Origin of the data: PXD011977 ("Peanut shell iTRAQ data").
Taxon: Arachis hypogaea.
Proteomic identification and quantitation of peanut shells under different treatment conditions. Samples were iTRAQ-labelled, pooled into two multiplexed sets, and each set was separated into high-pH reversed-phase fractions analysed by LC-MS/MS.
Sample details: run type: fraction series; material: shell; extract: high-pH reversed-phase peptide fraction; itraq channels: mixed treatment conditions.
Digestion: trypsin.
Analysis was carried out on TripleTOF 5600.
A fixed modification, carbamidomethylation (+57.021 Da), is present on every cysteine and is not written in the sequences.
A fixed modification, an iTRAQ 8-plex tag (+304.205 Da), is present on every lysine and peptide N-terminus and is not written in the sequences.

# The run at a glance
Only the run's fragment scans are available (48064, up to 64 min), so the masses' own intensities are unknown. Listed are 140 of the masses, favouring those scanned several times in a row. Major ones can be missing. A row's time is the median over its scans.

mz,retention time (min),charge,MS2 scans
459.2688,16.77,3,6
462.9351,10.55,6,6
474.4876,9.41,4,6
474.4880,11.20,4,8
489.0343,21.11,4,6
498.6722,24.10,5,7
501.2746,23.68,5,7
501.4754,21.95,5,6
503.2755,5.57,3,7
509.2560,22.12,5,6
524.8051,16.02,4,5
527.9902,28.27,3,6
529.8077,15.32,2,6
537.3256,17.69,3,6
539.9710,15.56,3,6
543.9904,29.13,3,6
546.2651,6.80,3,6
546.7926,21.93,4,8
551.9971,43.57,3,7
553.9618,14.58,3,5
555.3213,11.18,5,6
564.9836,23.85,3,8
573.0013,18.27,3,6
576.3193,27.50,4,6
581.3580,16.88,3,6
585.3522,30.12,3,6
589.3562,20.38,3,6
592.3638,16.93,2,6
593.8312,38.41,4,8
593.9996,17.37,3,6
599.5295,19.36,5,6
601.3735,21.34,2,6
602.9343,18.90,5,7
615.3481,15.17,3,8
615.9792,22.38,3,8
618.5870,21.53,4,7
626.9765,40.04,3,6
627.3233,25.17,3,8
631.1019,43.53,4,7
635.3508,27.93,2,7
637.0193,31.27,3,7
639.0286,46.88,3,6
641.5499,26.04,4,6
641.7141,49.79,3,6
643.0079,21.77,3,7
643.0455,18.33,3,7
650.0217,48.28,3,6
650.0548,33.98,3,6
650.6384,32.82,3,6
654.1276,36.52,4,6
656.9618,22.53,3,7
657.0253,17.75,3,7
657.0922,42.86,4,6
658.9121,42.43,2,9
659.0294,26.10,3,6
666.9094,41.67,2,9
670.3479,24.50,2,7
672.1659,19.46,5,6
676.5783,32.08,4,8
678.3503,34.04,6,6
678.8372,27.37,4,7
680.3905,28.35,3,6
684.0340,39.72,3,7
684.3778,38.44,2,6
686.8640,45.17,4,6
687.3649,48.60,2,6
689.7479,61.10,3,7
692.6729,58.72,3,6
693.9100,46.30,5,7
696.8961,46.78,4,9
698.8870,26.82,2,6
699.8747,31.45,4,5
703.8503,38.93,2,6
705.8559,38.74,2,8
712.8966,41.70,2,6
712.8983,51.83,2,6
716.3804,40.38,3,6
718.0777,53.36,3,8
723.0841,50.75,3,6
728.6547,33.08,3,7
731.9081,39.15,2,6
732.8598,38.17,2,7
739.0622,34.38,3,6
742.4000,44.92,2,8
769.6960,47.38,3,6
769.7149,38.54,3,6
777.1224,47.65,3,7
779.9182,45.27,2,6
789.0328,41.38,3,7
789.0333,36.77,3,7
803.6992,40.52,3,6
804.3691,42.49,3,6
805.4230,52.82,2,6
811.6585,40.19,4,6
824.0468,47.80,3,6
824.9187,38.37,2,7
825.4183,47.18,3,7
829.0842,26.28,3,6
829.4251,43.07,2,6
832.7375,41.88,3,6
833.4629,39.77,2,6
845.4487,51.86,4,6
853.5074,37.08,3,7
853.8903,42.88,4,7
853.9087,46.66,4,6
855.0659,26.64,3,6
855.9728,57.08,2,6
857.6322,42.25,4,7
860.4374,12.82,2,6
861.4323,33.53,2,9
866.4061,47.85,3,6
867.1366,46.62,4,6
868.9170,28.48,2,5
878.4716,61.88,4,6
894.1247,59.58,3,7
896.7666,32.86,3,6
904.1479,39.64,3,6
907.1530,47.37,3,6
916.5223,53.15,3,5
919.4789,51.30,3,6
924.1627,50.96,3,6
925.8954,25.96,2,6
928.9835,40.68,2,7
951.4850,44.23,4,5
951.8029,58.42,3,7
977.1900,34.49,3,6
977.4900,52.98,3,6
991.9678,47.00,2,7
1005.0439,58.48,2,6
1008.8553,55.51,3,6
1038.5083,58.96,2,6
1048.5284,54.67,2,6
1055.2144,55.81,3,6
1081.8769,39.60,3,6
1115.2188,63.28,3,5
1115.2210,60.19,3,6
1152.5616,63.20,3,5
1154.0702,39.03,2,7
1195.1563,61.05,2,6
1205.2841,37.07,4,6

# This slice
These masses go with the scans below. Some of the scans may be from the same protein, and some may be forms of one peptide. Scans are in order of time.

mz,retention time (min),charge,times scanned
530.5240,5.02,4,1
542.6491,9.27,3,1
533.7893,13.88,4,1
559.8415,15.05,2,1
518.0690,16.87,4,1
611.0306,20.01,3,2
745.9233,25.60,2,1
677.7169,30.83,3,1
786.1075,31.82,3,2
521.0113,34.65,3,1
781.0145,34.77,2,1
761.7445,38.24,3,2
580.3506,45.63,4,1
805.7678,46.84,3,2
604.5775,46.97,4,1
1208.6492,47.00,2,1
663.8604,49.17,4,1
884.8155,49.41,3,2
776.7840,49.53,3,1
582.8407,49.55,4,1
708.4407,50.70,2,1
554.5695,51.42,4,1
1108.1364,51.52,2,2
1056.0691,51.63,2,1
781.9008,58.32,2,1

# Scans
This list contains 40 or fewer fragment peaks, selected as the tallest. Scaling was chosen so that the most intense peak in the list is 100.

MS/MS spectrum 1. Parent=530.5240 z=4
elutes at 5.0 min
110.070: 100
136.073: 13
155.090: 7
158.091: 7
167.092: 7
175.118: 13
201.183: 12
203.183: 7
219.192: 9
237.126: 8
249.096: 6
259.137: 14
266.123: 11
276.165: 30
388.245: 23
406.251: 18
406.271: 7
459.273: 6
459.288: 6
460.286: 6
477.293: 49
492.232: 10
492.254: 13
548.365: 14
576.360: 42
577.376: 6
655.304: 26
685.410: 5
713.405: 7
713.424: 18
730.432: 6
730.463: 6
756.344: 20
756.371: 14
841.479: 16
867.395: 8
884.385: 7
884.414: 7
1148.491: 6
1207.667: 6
Interpretation: TAVHQLSGHQTYSETR
ID confidence: 99%
Not ruled out: -
Source protein: DJ-1/PfpI domain-containing protein (Ahy_A03g011231, A0A445DQ50)
What each peak is:
y1+	175.118
y2+	276.165
y4+	492.232
y5+	655.304
y6+	756.344
y7+	884.414
b1+	406.251
b2+	477.293
b3+	576.360
b4+	713.424
b5+	841.479
y1-NH3+	158.091
y2-NH3+	259.137
y7-NH3+	867.395
y10-NH3+	1148.491
b2-H2O+	459.288
a3+	548.365
internal-HQ	266.123
imm. H	110.070
imm. Y	136.073

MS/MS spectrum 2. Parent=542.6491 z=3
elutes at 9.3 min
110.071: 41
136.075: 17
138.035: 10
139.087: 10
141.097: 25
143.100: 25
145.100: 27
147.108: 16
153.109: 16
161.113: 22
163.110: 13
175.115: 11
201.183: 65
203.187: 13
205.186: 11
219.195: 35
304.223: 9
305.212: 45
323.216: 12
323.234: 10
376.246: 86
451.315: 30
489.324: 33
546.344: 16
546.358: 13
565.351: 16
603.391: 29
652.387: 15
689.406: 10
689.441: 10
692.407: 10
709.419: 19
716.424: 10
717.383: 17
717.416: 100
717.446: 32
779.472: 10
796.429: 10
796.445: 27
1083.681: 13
Interpretation: ALGGNISGSNK
ID confidence: 99%
Not ruled out: -
Source protein: DJ-1/PfpI domain-containing protein (Ahy_A03g011231, A0A445DQ50)
What each peak is:
y1+	451.315
y2+	565.351
y3+	652.387
y4+	709.419
y5+	796.445
b1+	376.246
b2+	489.324
b3+	546.358
b5+	717.416
whole tag	305.212

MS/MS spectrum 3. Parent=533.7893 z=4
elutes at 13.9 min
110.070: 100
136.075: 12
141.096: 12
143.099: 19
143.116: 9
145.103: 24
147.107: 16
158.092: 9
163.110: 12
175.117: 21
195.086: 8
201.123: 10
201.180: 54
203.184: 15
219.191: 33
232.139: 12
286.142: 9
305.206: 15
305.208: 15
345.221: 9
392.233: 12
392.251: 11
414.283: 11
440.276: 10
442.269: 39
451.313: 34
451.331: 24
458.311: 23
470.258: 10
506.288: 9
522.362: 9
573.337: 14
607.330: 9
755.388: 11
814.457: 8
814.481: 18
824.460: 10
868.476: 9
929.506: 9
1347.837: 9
Interpretation: HPSELAHGANAGLDIAVR
ID confidence: 99%
Not ruled out: -
Source protein: L-ascorbate peroxidase (Ahy_A03g016822, A0A445E4E5)
What each peak is:
y1+	175.117
y3+	345.221
y4+	458.311
y5+	573.337
y8+	814.481
b1+	442.269
b4+	755.388
b5+	868.476
b6++	470.258
y1-NH3+	158.092
a1+	414.283
imm. H	110.070
whole tag	305.208

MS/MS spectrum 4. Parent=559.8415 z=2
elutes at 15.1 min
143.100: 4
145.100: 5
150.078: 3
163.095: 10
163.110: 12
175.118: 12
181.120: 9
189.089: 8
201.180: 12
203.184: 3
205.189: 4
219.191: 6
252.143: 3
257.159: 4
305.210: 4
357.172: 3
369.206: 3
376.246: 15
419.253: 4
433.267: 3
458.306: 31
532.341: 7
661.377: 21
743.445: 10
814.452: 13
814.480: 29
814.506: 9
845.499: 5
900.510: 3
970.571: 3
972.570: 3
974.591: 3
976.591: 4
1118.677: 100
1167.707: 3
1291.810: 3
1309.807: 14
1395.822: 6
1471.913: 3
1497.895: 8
Interpretation: AGLDIAVR
ID confidence: 99%
Not ruled out: -
Source protein: L-ascorbate peroxidase (Ahy_A03g016822, A0A445E4E5)
What each peak is:
y1+	175.118
y4+	458.306
b1+	376.246
b2+	433.267
b4+	661.377
b6+	845.499
y2-NH3+	257.159
precursor+	1118.677
whole tag	305.210

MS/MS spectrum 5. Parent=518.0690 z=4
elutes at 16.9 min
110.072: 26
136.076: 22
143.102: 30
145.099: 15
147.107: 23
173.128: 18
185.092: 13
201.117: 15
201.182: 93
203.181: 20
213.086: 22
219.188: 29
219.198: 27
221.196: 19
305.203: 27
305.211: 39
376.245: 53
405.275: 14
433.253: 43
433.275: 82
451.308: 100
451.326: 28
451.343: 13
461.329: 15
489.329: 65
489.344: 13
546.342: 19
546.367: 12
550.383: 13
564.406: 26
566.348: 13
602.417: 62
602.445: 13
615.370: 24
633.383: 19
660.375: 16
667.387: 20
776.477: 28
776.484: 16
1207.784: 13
Interpretation: QISIDKPDIK
ID confidence: 99%
Not ruled out: -
Source protein: AAA+ ATPase domain-containing protein (Ahy_A03g016729, A0A445E465)
What each peak is:
y1+	451.326
y2+	564.406
y4+	776.484
y9+++	546.342
b1+	433.275
b3+	633.383
b3-H2O+	615.370
a1+	405.275

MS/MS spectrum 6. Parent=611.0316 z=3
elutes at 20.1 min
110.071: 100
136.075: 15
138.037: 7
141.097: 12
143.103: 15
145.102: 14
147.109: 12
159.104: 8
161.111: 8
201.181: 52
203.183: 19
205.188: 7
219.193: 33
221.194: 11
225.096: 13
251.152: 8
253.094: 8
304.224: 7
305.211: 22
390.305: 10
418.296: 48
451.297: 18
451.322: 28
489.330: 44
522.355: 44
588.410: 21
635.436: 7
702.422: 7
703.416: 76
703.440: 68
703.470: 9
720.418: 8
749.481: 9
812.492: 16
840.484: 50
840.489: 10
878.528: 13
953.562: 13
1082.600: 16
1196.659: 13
Interpretation: IAVDHLENIAK
ID confidence: 99%
Not ruled out: -
Source protein: T-complex protein 1 subunit epsilon (Ahy_B10g101769, A0A444X0C6)
What each peak is:
y1+	451.322
y2+	522.355
y3+	635.436
y4+	749.481
y5+	878.528
b1+	418.296
b2+	489.330
b3+	588.410
b4+	703.440
b5+	840.489
b6+	953.562
b7+	1082.600
b8+	1196.659
a1+	390.305
a5+	812.492
internal-DH-CO	225.096
internal-HL	251.152
internal-DH	253.094
imm. H	110.071
whole tag	305.211

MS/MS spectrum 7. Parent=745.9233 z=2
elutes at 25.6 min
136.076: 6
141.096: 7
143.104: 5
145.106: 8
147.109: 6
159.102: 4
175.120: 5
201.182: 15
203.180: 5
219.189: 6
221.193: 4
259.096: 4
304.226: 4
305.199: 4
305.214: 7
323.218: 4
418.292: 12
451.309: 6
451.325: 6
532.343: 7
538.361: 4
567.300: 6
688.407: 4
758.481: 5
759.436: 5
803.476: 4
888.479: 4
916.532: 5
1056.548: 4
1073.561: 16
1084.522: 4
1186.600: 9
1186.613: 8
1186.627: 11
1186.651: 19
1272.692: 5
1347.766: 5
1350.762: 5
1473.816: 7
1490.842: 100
Interpretation: INAEALLASER
ID confidence: 99%
Not ruled out: -
Source protein: Tripeptidyl-peptidase 2 (Ahy_A09g042494, A0A445BG52)
What each peak is:
y1+	175.120
y6+	688.407
y7+	759.436
y8+	888.479
y10+	1073.561
b1+	418.292
b2+	532.343
b6+	916.532
y10-NH3+	1056.548
precursor+	1490.842
whole tag	305.214

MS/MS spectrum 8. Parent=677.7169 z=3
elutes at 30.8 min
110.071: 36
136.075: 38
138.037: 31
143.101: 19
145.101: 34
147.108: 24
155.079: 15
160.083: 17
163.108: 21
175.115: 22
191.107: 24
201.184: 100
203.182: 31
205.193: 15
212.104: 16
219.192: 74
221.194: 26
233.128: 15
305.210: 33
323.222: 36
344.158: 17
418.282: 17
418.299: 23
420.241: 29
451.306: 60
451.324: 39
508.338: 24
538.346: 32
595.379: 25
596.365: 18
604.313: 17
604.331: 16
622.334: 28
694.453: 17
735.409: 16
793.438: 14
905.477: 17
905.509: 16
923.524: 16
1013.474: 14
Interpretation: DTTISTLATEVSGK
ID confidence: 99%
Not ruled out: -
Source protein: MPN domain-containing protein (Ahy_A07g031978, A0A445C5K9)
What each peak is:
y1+	451.324
y2+	508.338
y3+	595.379
y4+	694.453
b1+	420.241
b3+	622.334
b4+	735.409
b3-H2O+	604.331
b6-H2O+	905.477

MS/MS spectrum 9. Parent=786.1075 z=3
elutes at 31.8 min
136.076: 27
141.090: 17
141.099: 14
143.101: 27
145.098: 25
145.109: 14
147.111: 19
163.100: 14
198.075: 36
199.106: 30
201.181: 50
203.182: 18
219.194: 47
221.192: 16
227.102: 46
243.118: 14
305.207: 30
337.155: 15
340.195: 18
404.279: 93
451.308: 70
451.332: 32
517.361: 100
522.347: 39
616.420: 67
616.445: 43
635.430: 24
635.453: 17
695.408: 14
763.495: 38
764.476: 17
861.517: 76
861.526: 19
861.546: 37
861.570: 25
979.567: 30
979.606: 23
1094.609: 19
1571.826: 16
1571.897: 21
Interpretation: VIVFTDN[Deamidated]GTATAPELAK
ID confidence: 90%
Not ruled out: -
Source protein: Riboflavin biosynthesis protein PYRD, chloroplastic (Ahy_B09g094603, A0A444XBP7)
What each peak is:
y1+	451.308
y2+	522.347
y3+	635.430
y4+	764.476
y5+	861.526
b1+	404.279
b2+	517.361
b3+	616.420
b4+	763.495
b6+	979.567
b7+	1094.609

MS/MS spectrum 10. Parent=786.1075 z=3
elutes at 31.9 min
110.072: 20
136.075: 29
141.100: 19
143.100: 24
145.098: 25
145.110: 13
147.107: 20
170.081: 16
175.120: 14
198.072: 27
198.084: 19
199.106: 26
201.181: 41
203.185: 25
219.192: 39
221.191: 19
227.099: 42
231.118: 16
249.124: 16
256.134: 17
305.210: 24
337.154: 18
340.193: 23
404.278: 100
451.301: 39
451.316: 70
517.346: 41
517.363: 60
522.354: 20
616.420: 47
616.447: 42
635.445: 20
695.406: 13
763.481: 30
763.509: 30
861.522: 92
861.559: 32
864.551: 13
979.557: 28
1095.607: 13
Same precursor as scan 9 and at about the same time. Recurring here: scan 9's b1+, b2+, b4+, b6+, y1+, y2+, y3+ and y5+.
Interpretation: VIVFTDN[Deamidated]GTATAPELAK
ID confidence: 85%
Not ruled out: something else [15%]
Source protein: Riboflavin biosynthesis protein PYRD, chloroplastic (Ahy_B09g094603, A0A444XBP7)
What each peak is:
y1+	451.316
y2+	522.354
y3+	635.445
y5+	861.522
b1+	404.278
b2+	517.363
b4+	763.509
b5+	864.551
b6+	979.557
whole tag	305.210

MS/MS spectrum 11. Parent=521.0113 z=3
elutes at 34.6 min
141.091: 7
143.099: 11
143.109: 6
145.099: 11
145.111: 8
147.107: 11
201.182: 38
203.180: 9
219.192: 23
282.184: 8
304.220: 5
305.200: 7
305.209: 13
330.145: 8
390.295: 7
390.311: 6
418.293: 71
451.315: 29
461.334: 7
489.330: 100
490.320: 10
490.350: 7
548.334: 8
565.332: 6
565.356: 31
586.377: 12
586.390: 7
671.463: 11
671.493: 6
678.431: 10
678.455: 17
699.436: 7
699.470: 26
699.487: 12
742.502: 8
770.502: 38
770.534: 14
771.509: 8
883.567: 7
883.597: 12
Interpretation: LAPLAILNK
ID confidence: 99%
Not ruled out: -
Source protein: Tripeptidyl-peptidase 2 (Ahy_A09g042494, A0A445BG52)
What each peak is:
y1+	451.315
y2+	565.356
b1+	418.293
b2+	489.330
b3+	586.377
b4+	699.470
b5+	770.502
y2-NH3+	548.334
a1+	390.295
a2+	461.334
a5+	742.502
whole tag	305.209
b5+ isotope	771.509

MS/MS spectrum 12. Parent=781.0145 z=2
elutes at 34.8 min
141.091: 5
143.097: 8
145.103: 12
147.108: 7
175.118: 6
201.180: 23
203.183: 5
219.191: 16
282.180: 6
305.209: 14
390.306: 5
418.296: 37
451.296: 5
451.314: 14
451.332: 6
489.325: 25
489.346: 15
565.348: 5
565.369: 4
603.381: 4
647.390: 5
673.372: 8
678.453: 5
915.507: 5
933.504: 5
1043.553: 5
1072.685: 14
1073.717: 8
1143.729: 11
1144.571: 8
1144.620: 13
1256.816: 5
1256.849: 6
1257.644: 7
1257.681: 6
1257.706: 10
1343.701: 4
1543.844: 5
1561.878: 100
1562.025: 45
Same neutral mass as scan 11, in a different charge state and at about the same time. Recurring here: scan 11's b1+, b2+, y1+ and y2+.
Interpretation: LAPLAILNK
ID confidence: 99%
Not ruled out: -
Source protein: Tripeptidyl-peptidase 2 (Ahy_A09g042494, A0A445BG52)
What each peak is:
y1+	451.314
y2+	565.369
y3+	678.453
y7+	1072.685
y8+	1143.729
b1+	418.296
b2+	489.325
a1+	390.306
internal-APL	282.180
whole tag	305.209

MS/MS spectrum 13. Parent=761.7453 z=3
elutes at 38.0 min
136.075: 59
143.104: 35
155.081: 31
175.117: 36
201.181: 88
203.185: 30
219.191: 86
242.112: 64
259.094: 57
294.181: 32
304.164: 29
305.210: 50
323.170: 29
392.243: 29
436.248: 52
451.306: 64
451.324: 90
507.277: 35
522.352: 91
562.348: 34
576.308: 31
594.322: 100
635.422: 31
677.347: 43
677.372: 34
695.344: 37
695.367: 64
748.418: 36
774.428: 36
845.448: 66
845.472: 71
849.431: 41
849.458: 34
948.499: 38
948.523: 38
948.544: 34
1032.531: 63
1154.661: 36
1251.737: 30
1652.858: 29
Interpretation: SLGPDEEPPVIPSFLPER
ID confidence: 90%
Not ruled out: -
Source protein: Proton pump-interactor (Ahy_A10g046850, A0A445B0V3)
What each peak is:
y1+	175.117
y2+	304.164
y7+	845.448
y10+	1154.661
b1+	392.243
b3+	562.348
b5+	774.428
b7+	1032.531
whole tag	305.210

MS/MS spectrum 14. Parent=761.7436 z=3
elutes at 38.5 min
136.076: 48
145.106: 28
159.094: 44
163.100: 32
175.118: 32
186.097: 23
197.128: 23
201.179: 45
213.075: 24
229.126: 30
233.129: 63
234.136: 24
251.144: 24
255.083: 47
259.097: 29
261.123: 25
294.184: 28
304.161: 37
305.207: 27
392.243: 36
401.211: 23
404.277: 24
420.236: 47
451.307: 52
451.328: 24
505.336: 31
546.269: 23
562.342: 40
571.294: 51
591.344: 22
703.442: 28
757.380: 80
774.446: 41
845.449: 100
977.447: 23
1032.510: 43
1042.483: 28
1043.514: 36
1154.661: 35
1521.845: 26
The same precursor as scan 13 and at about the same time. The peaks in common include scan 13's b1+, b3+, b7+, y1+, y2+, y7+ and y10+.
Interpretation: SLGPDEEPPVIPSFLPER
ID confidence: 99%
Not ruled out: -
Source protein: Proton pump-interactor (Ahy_A10g046850, A0A445B0V3)
What each peak is:
y1+	175.118
y2+	304.161
y3+	401.211
y7+	845.449
y10+	1154.661
b1+	392.243
b3+	562.342
b7+	1032.510
internal-PPVIPS	591.344

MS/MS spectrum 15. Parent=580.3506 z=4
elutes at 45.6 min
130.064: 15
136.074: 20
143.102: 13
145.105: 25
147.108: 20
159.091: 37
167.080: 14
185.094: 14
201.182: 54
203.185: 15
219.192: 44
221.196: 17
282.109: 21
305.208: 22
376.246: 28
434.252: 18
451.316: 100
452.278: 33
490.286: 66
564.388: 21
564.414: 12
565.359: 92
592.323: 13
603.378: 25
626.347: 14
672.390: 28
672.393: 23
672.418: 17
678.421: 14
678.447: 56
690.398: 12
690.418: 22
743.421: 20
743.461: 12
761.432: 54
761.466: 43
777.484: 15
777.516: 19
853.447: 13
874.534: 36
Interpretation: ANLSALLGVDPSVVNIK
ID confidence: 98%
Not ruled out: -
Source protein: 2-C-methyl-D-erythritol 2,4-cyclodiphosphate synthase (Ahy_B05g078920, A0A444Z8G1)
What each peak is:
y1+	451.316
y3+	678.447
y4+	777.516
b1+	376.246
b2+	490.286
b3+	603.378
b4+	690.418
b5+	761.432
b6+	874.534
b4-H2O+	672.393
b5-H2O+	743.421

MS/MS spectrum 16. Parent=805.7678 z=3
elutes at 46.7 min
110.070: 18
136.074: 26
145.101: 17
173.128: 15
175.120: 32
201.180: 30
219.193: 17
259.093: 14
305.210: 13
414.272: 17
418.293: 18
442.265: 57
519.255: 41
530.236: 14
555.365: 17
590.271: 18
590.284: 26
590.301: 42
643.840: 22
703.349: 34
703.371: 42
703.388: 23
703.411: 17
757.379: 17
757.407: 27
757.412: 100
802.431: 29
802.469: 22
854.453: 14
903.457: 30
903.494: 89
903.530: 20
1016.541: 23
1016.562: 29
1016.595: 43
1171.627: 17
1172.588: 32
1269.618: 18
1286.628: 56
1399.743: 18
Interpretation: HLSDPFGNNLLTVIAGSAER
ID confidence: 99%
Not ruled out: -
Source protein: Chlorophyll a-b binding protein, chloroplastic (Ahy_B05g074170, A0A444YY35)
What each peak is:
y1+	175.120
y5+	519.255
y6+	590.284
y7+	703.371
y8+	802.431
y9+	903.494
y10+	1016.562
b1+	442.265
b2+	555.365
b4+	757.412
b5+	854.453
b8+	1172.588
b9+	1286.628
b10+	1399.743
b9-NH3+	1269.618
a1+	414.272
internal-PFGNN	530.236
imm. H	110.070
whole tag	305.210

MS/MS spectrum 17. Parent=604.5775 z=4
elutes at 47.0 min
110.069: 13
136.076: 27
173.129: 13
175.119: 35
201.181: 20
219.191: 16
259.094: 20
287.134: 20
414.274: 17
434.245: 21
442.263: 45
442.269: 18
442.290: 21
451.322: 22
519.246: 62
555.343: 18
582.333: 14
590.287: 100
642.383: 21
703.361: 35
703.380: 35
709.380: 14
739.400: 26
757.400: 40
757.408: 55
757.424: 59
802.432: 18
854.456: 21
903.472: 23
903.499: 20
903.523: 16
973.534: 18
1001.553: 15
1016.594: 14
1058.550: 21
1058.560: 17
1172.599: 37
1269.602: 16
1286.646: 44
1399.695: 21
Same neutral mass as scan 16, in a different charge state and at about the same time. Recurring here: that scan's b8+, b9+, y1+, y5+, y6+, y7+, y8+ and y9+.
Interpretation: HLSDPFGNNLLTVIAGSAER
ID confidence: 99%
Not ruled out: -
Source protein: Chlorophyll a-b binding protein, chloroplastic (Ahy_B05g074170, A0A444YY35)
What each peak is:
y1+	175.119
y5+	519.246
y6+	590.287
y7+	703.380
y8+	802.432
y9+	903.499
b1+	442.269
b3+	642.383
b4+	757.408
b5+	854.456
b6+	1001.553
b7+	1058.560
b8+	1172.599
b9+	1286.646
y2-NH3+	287.134
b4-H2O+	739.400
b9-NH3+	1269.602
a1+	414.274
a6+	973.534
internal-NLLT	442.263
imm. H	110.069

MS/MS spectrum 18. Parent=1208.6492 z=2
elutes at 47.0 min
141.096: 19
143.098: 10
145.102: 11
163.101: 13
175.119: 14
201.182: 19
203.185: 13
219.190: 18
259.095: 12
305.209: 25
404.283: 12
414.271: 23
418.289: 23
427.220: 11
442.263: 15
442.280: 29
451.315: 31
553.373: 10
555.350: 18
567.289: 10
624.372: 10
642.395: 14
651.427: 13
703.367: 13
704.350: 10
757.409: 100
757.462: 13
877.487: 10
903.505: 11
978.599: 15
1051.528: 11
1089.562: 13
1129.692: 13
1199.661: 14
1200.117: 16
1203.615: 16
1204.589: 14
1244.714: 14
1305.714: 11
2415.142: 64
Interpretation: HLSDPFGNNLLTVIAGSAER with an M+1 precursor
ID confidence: 80%
Not ruled out: something else [20%]
Source protein: Chlorophyll a-b binding protein, chloroplastic (Ahy_B05g074170, A0A444YY35), if the peptide is right
What each peak is:
y1+	175.119
y7+	703.367
y9+	903.505
b1+	442.280
b2+	555.350
b3+	642.395
b4+	757.409
b3-H2O+	624.372
a1+	414.271
precursor-NH3++	1199.661
internal-NLLT	442.263

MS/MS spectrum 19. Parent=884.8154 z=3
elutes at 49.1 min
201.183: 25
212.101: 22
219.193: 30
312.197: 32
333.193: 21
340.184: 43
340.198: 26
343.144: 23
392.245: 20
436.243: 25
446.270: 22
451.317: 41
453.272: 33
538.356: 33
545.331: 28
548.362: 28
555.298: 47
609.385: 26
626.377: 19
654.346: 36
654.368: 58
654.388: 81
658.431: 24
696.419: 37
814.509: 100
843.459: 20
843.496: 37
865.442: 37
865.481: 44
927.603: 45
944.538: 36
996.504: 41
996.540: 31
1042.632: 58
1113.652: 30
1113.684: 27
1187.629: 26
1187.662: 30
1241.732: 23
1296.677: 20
Interpretation: SYVPNMISGASQADIGVLVISAR
ID confidence: 99%
Not ruled out: -
Source protein: Tr-type G domain-containing protein (Ahy_B05g075259, A0A444Z0T7)
What each peak is:
y3+	333.193
y4+	446.270
y5+	545.331
y6+	658.431
y8+	814.509
y9+	927.603
y10+	1042.632
y11+	1113.652
y12+	1241.732
b1+	392.245
b2+	555.298
b3+	654.368
b5+	865.481
b6+	996.504
a3+	626.377
internal-PN	212.101
internal-PNM	343.144

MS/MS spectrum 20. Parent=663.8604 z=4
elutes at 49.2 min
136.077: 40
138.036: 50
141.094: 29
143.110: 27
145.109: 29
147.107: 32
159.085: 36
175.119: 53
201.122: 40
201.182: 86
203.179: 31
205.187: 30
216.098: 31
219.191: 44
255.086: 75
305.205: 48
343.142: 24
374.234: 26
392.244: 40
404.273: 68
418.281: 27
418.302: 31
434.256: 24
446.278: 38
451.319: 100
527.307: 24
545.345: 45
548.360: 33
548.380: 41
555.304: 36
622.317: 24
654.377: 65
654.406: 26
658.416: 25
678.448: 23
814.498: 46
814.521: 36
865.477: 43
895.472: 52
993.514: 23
Same neutral mass as scan 19, in a different charge state and at about the same time. Shared peaks include scan 19's b1+, b2+, b3+, b5+, y4+, y5+, y6+ and y8+.
Interpretation: SYVPNMISGASQADIGVLVISAR
ID confidence: 90%
Not ruled out: -
Source protein: Tr-type G domain-containing protein (Ahy_B05g075259, A0A444Z0T7)
What each peak is:
y1+	175.119
y4+	446.278
y5+	545.345
y6+	658.416
y8+	814.521
b1+	392.244
b2+	555.304
b3+	654.377
b5+	865.477
a2+	527.307
internal-SGA	216.098
internal-PNM	343.142
imm. Y	136.077

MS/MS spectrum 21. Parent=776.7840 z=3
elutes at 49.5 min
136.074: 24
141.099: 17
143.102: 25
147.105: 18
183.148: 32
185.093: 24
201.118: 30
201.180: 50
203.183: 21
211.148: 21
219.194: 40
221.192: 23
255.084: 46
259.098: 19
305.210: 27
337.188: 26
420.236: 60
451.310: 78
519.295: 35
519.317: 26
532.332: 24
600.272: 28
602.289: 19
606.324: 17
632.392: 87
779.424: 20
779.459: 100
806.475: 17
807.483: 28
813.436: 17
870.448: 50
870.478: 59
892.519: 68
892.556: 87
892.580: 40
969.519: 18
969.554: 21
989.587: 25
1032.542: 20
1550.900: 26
Interpretation: DVIFLPISGLVGTNM[Oxidation]K
ID confidence: 99%
Not ruled out: -
Source protein: Tr-type G domain-containing protein (Ahy_B05g075259, A0A444Z0T7)
What each peak is:
y1+	451.310
y4+	813.436
y5+	870.478
y6+	969.519
b1+	420.236
b2+	519.317
b3+	632.392
b4+	779.459
b5+	892.556
b6+	989.587
whole tag	305.210

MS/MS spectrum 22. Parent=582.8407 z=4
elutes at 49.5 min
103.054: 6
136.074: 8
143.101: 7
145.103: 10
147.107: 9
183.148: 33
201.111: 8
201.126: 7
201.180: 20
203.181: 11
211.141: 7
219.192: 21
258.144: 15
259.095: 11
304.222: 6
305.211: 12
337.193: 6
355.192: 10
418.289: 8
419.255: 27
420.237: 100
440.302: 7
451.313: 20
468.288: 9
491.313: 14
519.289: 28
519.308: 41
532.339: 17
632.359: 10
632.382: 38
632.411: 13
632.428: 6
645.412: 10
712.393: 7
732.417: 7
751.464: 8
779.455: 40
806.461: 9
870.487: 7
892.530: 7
The same neutral mass as scan 21, in a different charge state and at about the same time. The peaks in common include scan 21's b1+, b2+, b3+, b4+ and y1+.
Interpretation: DVIFLPISGLVGTNM[Oxidation]K
ID confidence: 90%
Not ruled out: -
Source protein: Tr-type G domain-containing protein (Ahy_B05g075259, A0A444Z0T7)
What each peak is:
y1+	451.313
y3+	712.393
b1+	420.237
b2+	519.308
b3+	632.382
b4+	779.455
b5+	892.530
y5-CH4SO+	806.461
a2+	491.313
a4+	751.464
internal-LP-CO	183.148
internal-LP	211.141
internal-ISG	258.144
whole tag	305.211

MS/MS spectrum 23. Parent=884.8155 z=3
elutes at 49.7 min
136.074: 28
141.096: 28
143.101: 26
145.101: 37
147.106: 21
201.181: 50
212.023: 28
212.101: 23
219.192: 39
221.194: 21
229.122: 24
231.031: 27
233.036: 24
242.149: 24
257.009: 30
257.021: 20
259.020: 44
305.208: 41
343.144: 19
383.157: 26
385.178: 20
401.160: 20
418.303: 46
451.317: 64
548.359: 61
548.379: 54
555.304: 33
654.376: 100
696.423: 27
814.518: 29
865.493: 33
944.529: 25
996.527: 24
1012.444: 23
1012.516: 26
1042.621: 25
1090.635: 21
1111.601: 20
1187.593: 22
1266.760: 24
The same precursor as scan 19. Shared peaks include scan 19's b2+, b3+, y8+ and y10+.
Interpretation: SYVPNMISGASQADIGVLVISAR
ID confidence: 60%
Not ruled out: something else [40%]
Source protein: Tr-type G domain-containing protein (Ahy_B05g075259, A0A444Z0T7), if the peptide is right
What each peak is:
y8+	814.518
y10+	1042.621
b2+	555.304
b3+	654.376
b6+	996.527
imm. Y	136.074

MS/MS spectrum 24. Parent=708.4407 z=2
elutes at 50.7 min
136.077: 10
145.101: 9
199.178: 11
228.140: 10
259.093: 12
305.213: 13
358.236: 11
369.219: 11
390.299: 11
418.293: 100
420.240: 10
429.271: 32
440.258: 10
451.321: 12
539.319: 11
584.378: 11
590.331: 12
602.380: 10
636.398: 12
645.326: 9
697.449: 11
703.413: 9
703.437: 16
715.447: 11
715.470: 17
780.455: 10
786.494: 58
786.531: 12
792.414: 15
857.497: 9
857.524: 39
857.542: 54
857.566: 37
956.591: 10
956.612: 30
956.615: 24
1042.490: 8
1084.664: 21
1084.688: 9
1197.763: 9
Interpretation: IPSIAAVQLLS
ID confidence: 99%
Not ruled out: -
Source protein: NIF system FeS cluster assembly NifU C-terminal domain-containing protein (Ahy_B04g069255, A0A444ZC39)
What each peak is:
b1+	418.293
b3+	602.380
b4+	715.470
b5+	786.494
b6+	857.542
b7+	956.612
b8+	1084.664
b9+	1197.763
b3-H2O+	584.378
b4-H2O+	697.449
a1+	390.299
internal-PSIAAV	539.319
whole tag	305.213

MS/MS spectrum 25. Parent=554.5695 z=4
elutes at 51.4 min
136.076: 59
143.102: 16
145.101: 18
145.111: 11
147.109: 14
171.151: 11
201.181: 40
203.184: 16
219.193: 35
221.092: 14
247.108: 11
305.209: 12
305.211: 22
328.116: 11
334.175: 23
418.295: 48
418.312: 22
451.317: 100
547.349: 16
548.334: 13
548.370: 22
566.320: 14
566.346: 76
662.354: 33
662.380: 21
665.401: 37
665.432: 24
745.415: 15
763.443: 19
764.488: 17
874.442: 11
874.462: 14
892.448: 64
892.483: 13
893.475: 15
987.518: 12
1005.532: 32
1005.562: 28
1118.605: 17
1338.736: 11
Interpretation: LEDTELIYGIVVDK
ID confidence: 99%
Not ruled out: -
Source protein: T-complex protein 1 subunit epsilon (Ahy_B10g101769, A0A444X0C6)
What each peak is:
y1+	451.317
y2+	566.346
y3+	665.401
y4+	764.488
b1+	418.295
b2+	547.349
b3+	662.354
b5+	892.448
b6+	1005.532
b7+	1118.605
b9+	1338.736
y2-H2O+	548.334
b4-H2O+	745.415
b5-H2O+	874.442
b6-H2O+	987.518
internal-YG	221.092
internal-IYG	334.175
imm. Y	136.076
whole tag	305.211

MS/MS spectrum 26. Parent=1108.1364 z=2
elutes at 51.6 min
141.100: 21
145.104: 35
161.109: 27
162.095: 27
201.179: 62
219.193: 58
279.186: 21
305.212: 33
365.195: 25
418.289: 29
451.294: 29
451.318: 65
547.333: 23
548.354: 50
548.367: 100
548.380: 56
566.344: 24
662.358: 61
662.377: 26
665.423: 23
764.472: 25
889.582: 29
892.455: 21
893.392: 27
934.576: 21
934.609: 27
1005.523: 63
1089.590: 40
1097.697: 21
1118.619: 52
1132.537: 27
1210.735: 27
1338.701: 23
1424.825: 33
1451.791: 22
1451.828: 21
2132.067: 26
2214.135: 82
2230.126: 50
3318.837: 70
The same neutral mass as scan 25, in a different charge state and at about the same time. Recurring here: scan 25's b1+, b3+, b5+, b6+, b7+, y1+, y2+ and y4+.
Interpretation: LEDTELIYGIVVDK
ID confidence: 99%
Not ruled out: -
Source protein: T-complex protein 1 subunit epsilon (Ahy_B10g101769, A0A444X0C6)
What each peak is:
y1+	451.318
y2+	566.344
y3+	665.423
y4+	764.472
y6+	934.576
y8+	1210.735
b1+	418.289
b2+	547.333
b3+	662.358
b5+	892.455
b6+	1005.523
b7+	1118.619
b9+	1338.701
b10+	1451.791
whole tag	305.212

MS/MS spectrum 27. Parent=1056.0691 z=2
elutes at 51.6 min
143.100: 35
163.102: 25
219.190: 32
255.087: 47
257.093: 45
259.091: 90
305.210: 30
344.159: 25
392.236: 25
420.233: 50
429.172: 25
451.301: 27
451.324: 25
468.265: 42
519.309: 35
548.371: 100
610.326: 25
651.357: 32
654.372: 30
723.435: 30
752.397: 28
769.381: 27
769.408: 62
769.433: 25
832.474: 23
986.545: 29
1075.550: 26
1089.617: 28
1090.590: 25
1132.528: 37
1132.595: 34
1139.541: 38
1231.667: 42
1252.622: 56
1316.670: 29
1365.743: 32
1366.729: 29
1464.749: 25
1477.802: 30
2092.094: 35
Interpretation: DVISFLGGPSFNVELGR
ID confidence: 60%
Not ruled out: DVDFHTVIPCATK [5%]; something else [35%]
Source protein: Peroxidase (Ahy_A06g029704, A0A445CU46), if the peptide is right
What each peak is (best match):
y10+	1075.550
y11+	1132.595
b1+	420.233
b2+	519.309

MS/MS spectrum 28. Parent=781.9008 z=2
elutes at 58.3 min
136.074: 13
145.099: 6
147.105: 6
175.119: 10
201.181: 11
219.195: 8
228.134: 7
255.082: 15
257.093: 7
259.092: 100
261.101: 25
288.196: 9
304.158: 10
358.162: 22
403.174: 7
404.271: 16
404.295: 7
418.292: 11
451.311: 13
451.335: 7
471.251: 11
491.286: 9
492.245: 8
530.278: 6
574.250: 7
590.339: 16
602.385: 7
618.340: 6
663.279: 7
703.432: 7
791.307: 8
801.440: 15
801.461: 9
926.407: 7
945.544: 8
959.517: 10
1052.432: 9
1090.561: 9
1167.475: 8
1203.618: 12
Interpretation: not identified

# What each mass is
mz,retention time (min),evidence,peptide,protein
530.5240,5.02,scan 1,TAVHQLSGHQTYSETR,DJ-1/PfpI domain-containing protein (A0A445DQ50)
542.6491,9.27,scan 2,ALGGNISGSNK,DJ-1/PfpI domain-containing protein (A0A445DQ50)
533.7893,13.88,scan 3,HPSELAHGANAGLDIAVR,L-ascorbate peroxidase (A0A445E4E5)
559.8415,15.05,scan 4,AGLDIAVR,L-ascorbate peroxidase (A0A445E4E5)
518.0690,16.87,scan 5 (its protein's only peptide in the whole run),QISIDKPDIK,AAA+ ATPase domain-containing protein (A0A445E465) (rests on one peptide)
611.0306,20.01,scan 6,IAVDHLENIAK,T-complex protein 1 subunit epsilon (A0A444X0C6)
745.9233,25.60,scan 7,INAEALLASER,Tripeptidyl-peptidase 2 (A0A445BG52)
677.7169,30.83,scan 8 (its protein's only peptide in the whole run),DTTISTLATEVSGK,MPN domain-containing protein (A0A445C5K9) (rests on one peptide)
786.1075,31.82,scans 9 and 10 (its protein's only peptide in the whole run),VIVFTDN[Deamidated]GTATAPELAK,"Riboflavin biosynthesis protein PYRD, chloroplastic (A0A444XBP7) (rests on one peptide)"
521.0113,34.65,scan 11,LAPLAILNK,Tripeptidyl-peptidase 2 (A0A445BG52)
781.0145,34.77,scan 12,LAPLAILNK,Tripeptidyl-peptidase 2 (A0A445BG52)
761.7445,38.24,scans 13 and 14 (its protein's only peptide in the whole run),SLGPDEEPPVIPSFLPER,Proton pump-interactor (A0A445B0V3) (rests on one peptide)
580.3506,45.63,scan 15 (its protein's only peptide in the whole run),ANLSALLGVDPSVVNIK,"2-C-methyl-D-erythritol 2,4-cyclodiphosphate synthase (A0A444Z8G1) (rests on one peptide)"
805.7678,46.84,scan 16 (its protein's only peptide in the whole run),HLSDPFGNNLLTVIAGSAER,"Chlorophyll a-b binding protein, chloroplastic (A0A444YY35) (rests on one peptide)"
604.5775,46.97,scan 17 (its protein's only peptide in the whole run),HLSDPFGNNLLTVIAGSAER,"Chlorophyll a-b binding protein, chloroplastic (A0A444YY35) (rests on one peptide)"
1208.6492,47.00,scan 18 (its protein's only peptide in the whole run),HLSDPFGNNLLTVIAGSAER with an M+1 precursor (uncertain),"Chlorophyll a-b binding protein, chloroplastic (A0A444YY35), if the peptide is right (rests on one peptide)"
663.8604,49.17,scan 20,SYVPNMISGASQADIGVLVISAR,Tr-type G domain-containing protein (A0A444Z0T7)
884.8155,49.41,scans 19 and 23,SYVPNMISGASQADIGVLVISAR,Tr-type G domain-containing protein (A0A444Z0T7)
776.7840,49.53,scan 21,DVIFLPISGLVGTNM[Oxidation]K,Tr-type G domain-containing protein (A0A444Z0T7)
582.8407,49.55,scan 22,DVIFLPISGLVGTNM[Oxidation]K,Tr-type G domain-containing protein (A0A444Z0T7)
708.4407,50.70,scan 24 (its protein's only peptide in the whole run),IPSIAAVQLLS,NIF system FeS cluster assembly NifU C-terminal domain-containing protein (A0A444ZC39) (rests on one peptide)
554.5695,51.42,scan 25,LEDTELIYGIVVDK,T-complex protein 1 subunit epsilon (A0A444X0C6)
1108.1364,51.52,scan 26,LEDTELIYGIVVDK,T-complex protein 1 subunit epsilon (A0A444X0C6)
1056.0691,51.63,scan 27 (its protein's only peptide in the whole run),DVISFLGGPSFNVELGR (uncertain),"Peroxidase (A0A445CU46), if the peptide is right (rests on one peptide)"
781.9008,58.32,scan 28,unlabelled,-

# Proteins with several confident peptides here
- Scans 1 and 2: 2 peptides of DJ-1/PfpI domain-containing protein (Ahy_A03g011231, A0A445DQ50). These scans cover residues 48-63 and 187-197 of its 387 residues.
- Scans 3 and 4: 2 peptides of L-ascorbate peroxidase (Ahy_A03g016822, A0A445E4E5). These scans cover residues 62-79 of its 357 residues.
- Scans 6, 25 and 26: 2 peptides of T-complex protein 1 subunit epsilon (Ahy_B10g101769, A0A444X0C6). These scans cover residues 139-149 and 215-228 of its 591 residues.
- Scans 7, 11 and 12: 2 peptides of Tripeptidyl-peptidase 2 (Ahy_A09g042494, A0A445BG52). These scans cover residues 897-916 of its 1391 residues.
- Scans 19, 20, 21 and 22: 2 peptides of Tr-type G domain-containing protein (Ahy_B05g075259, A0A444Z0T7). These scans cover residues 169-191 and 260-275 of its 503 residues. Scan 23 may belong here too.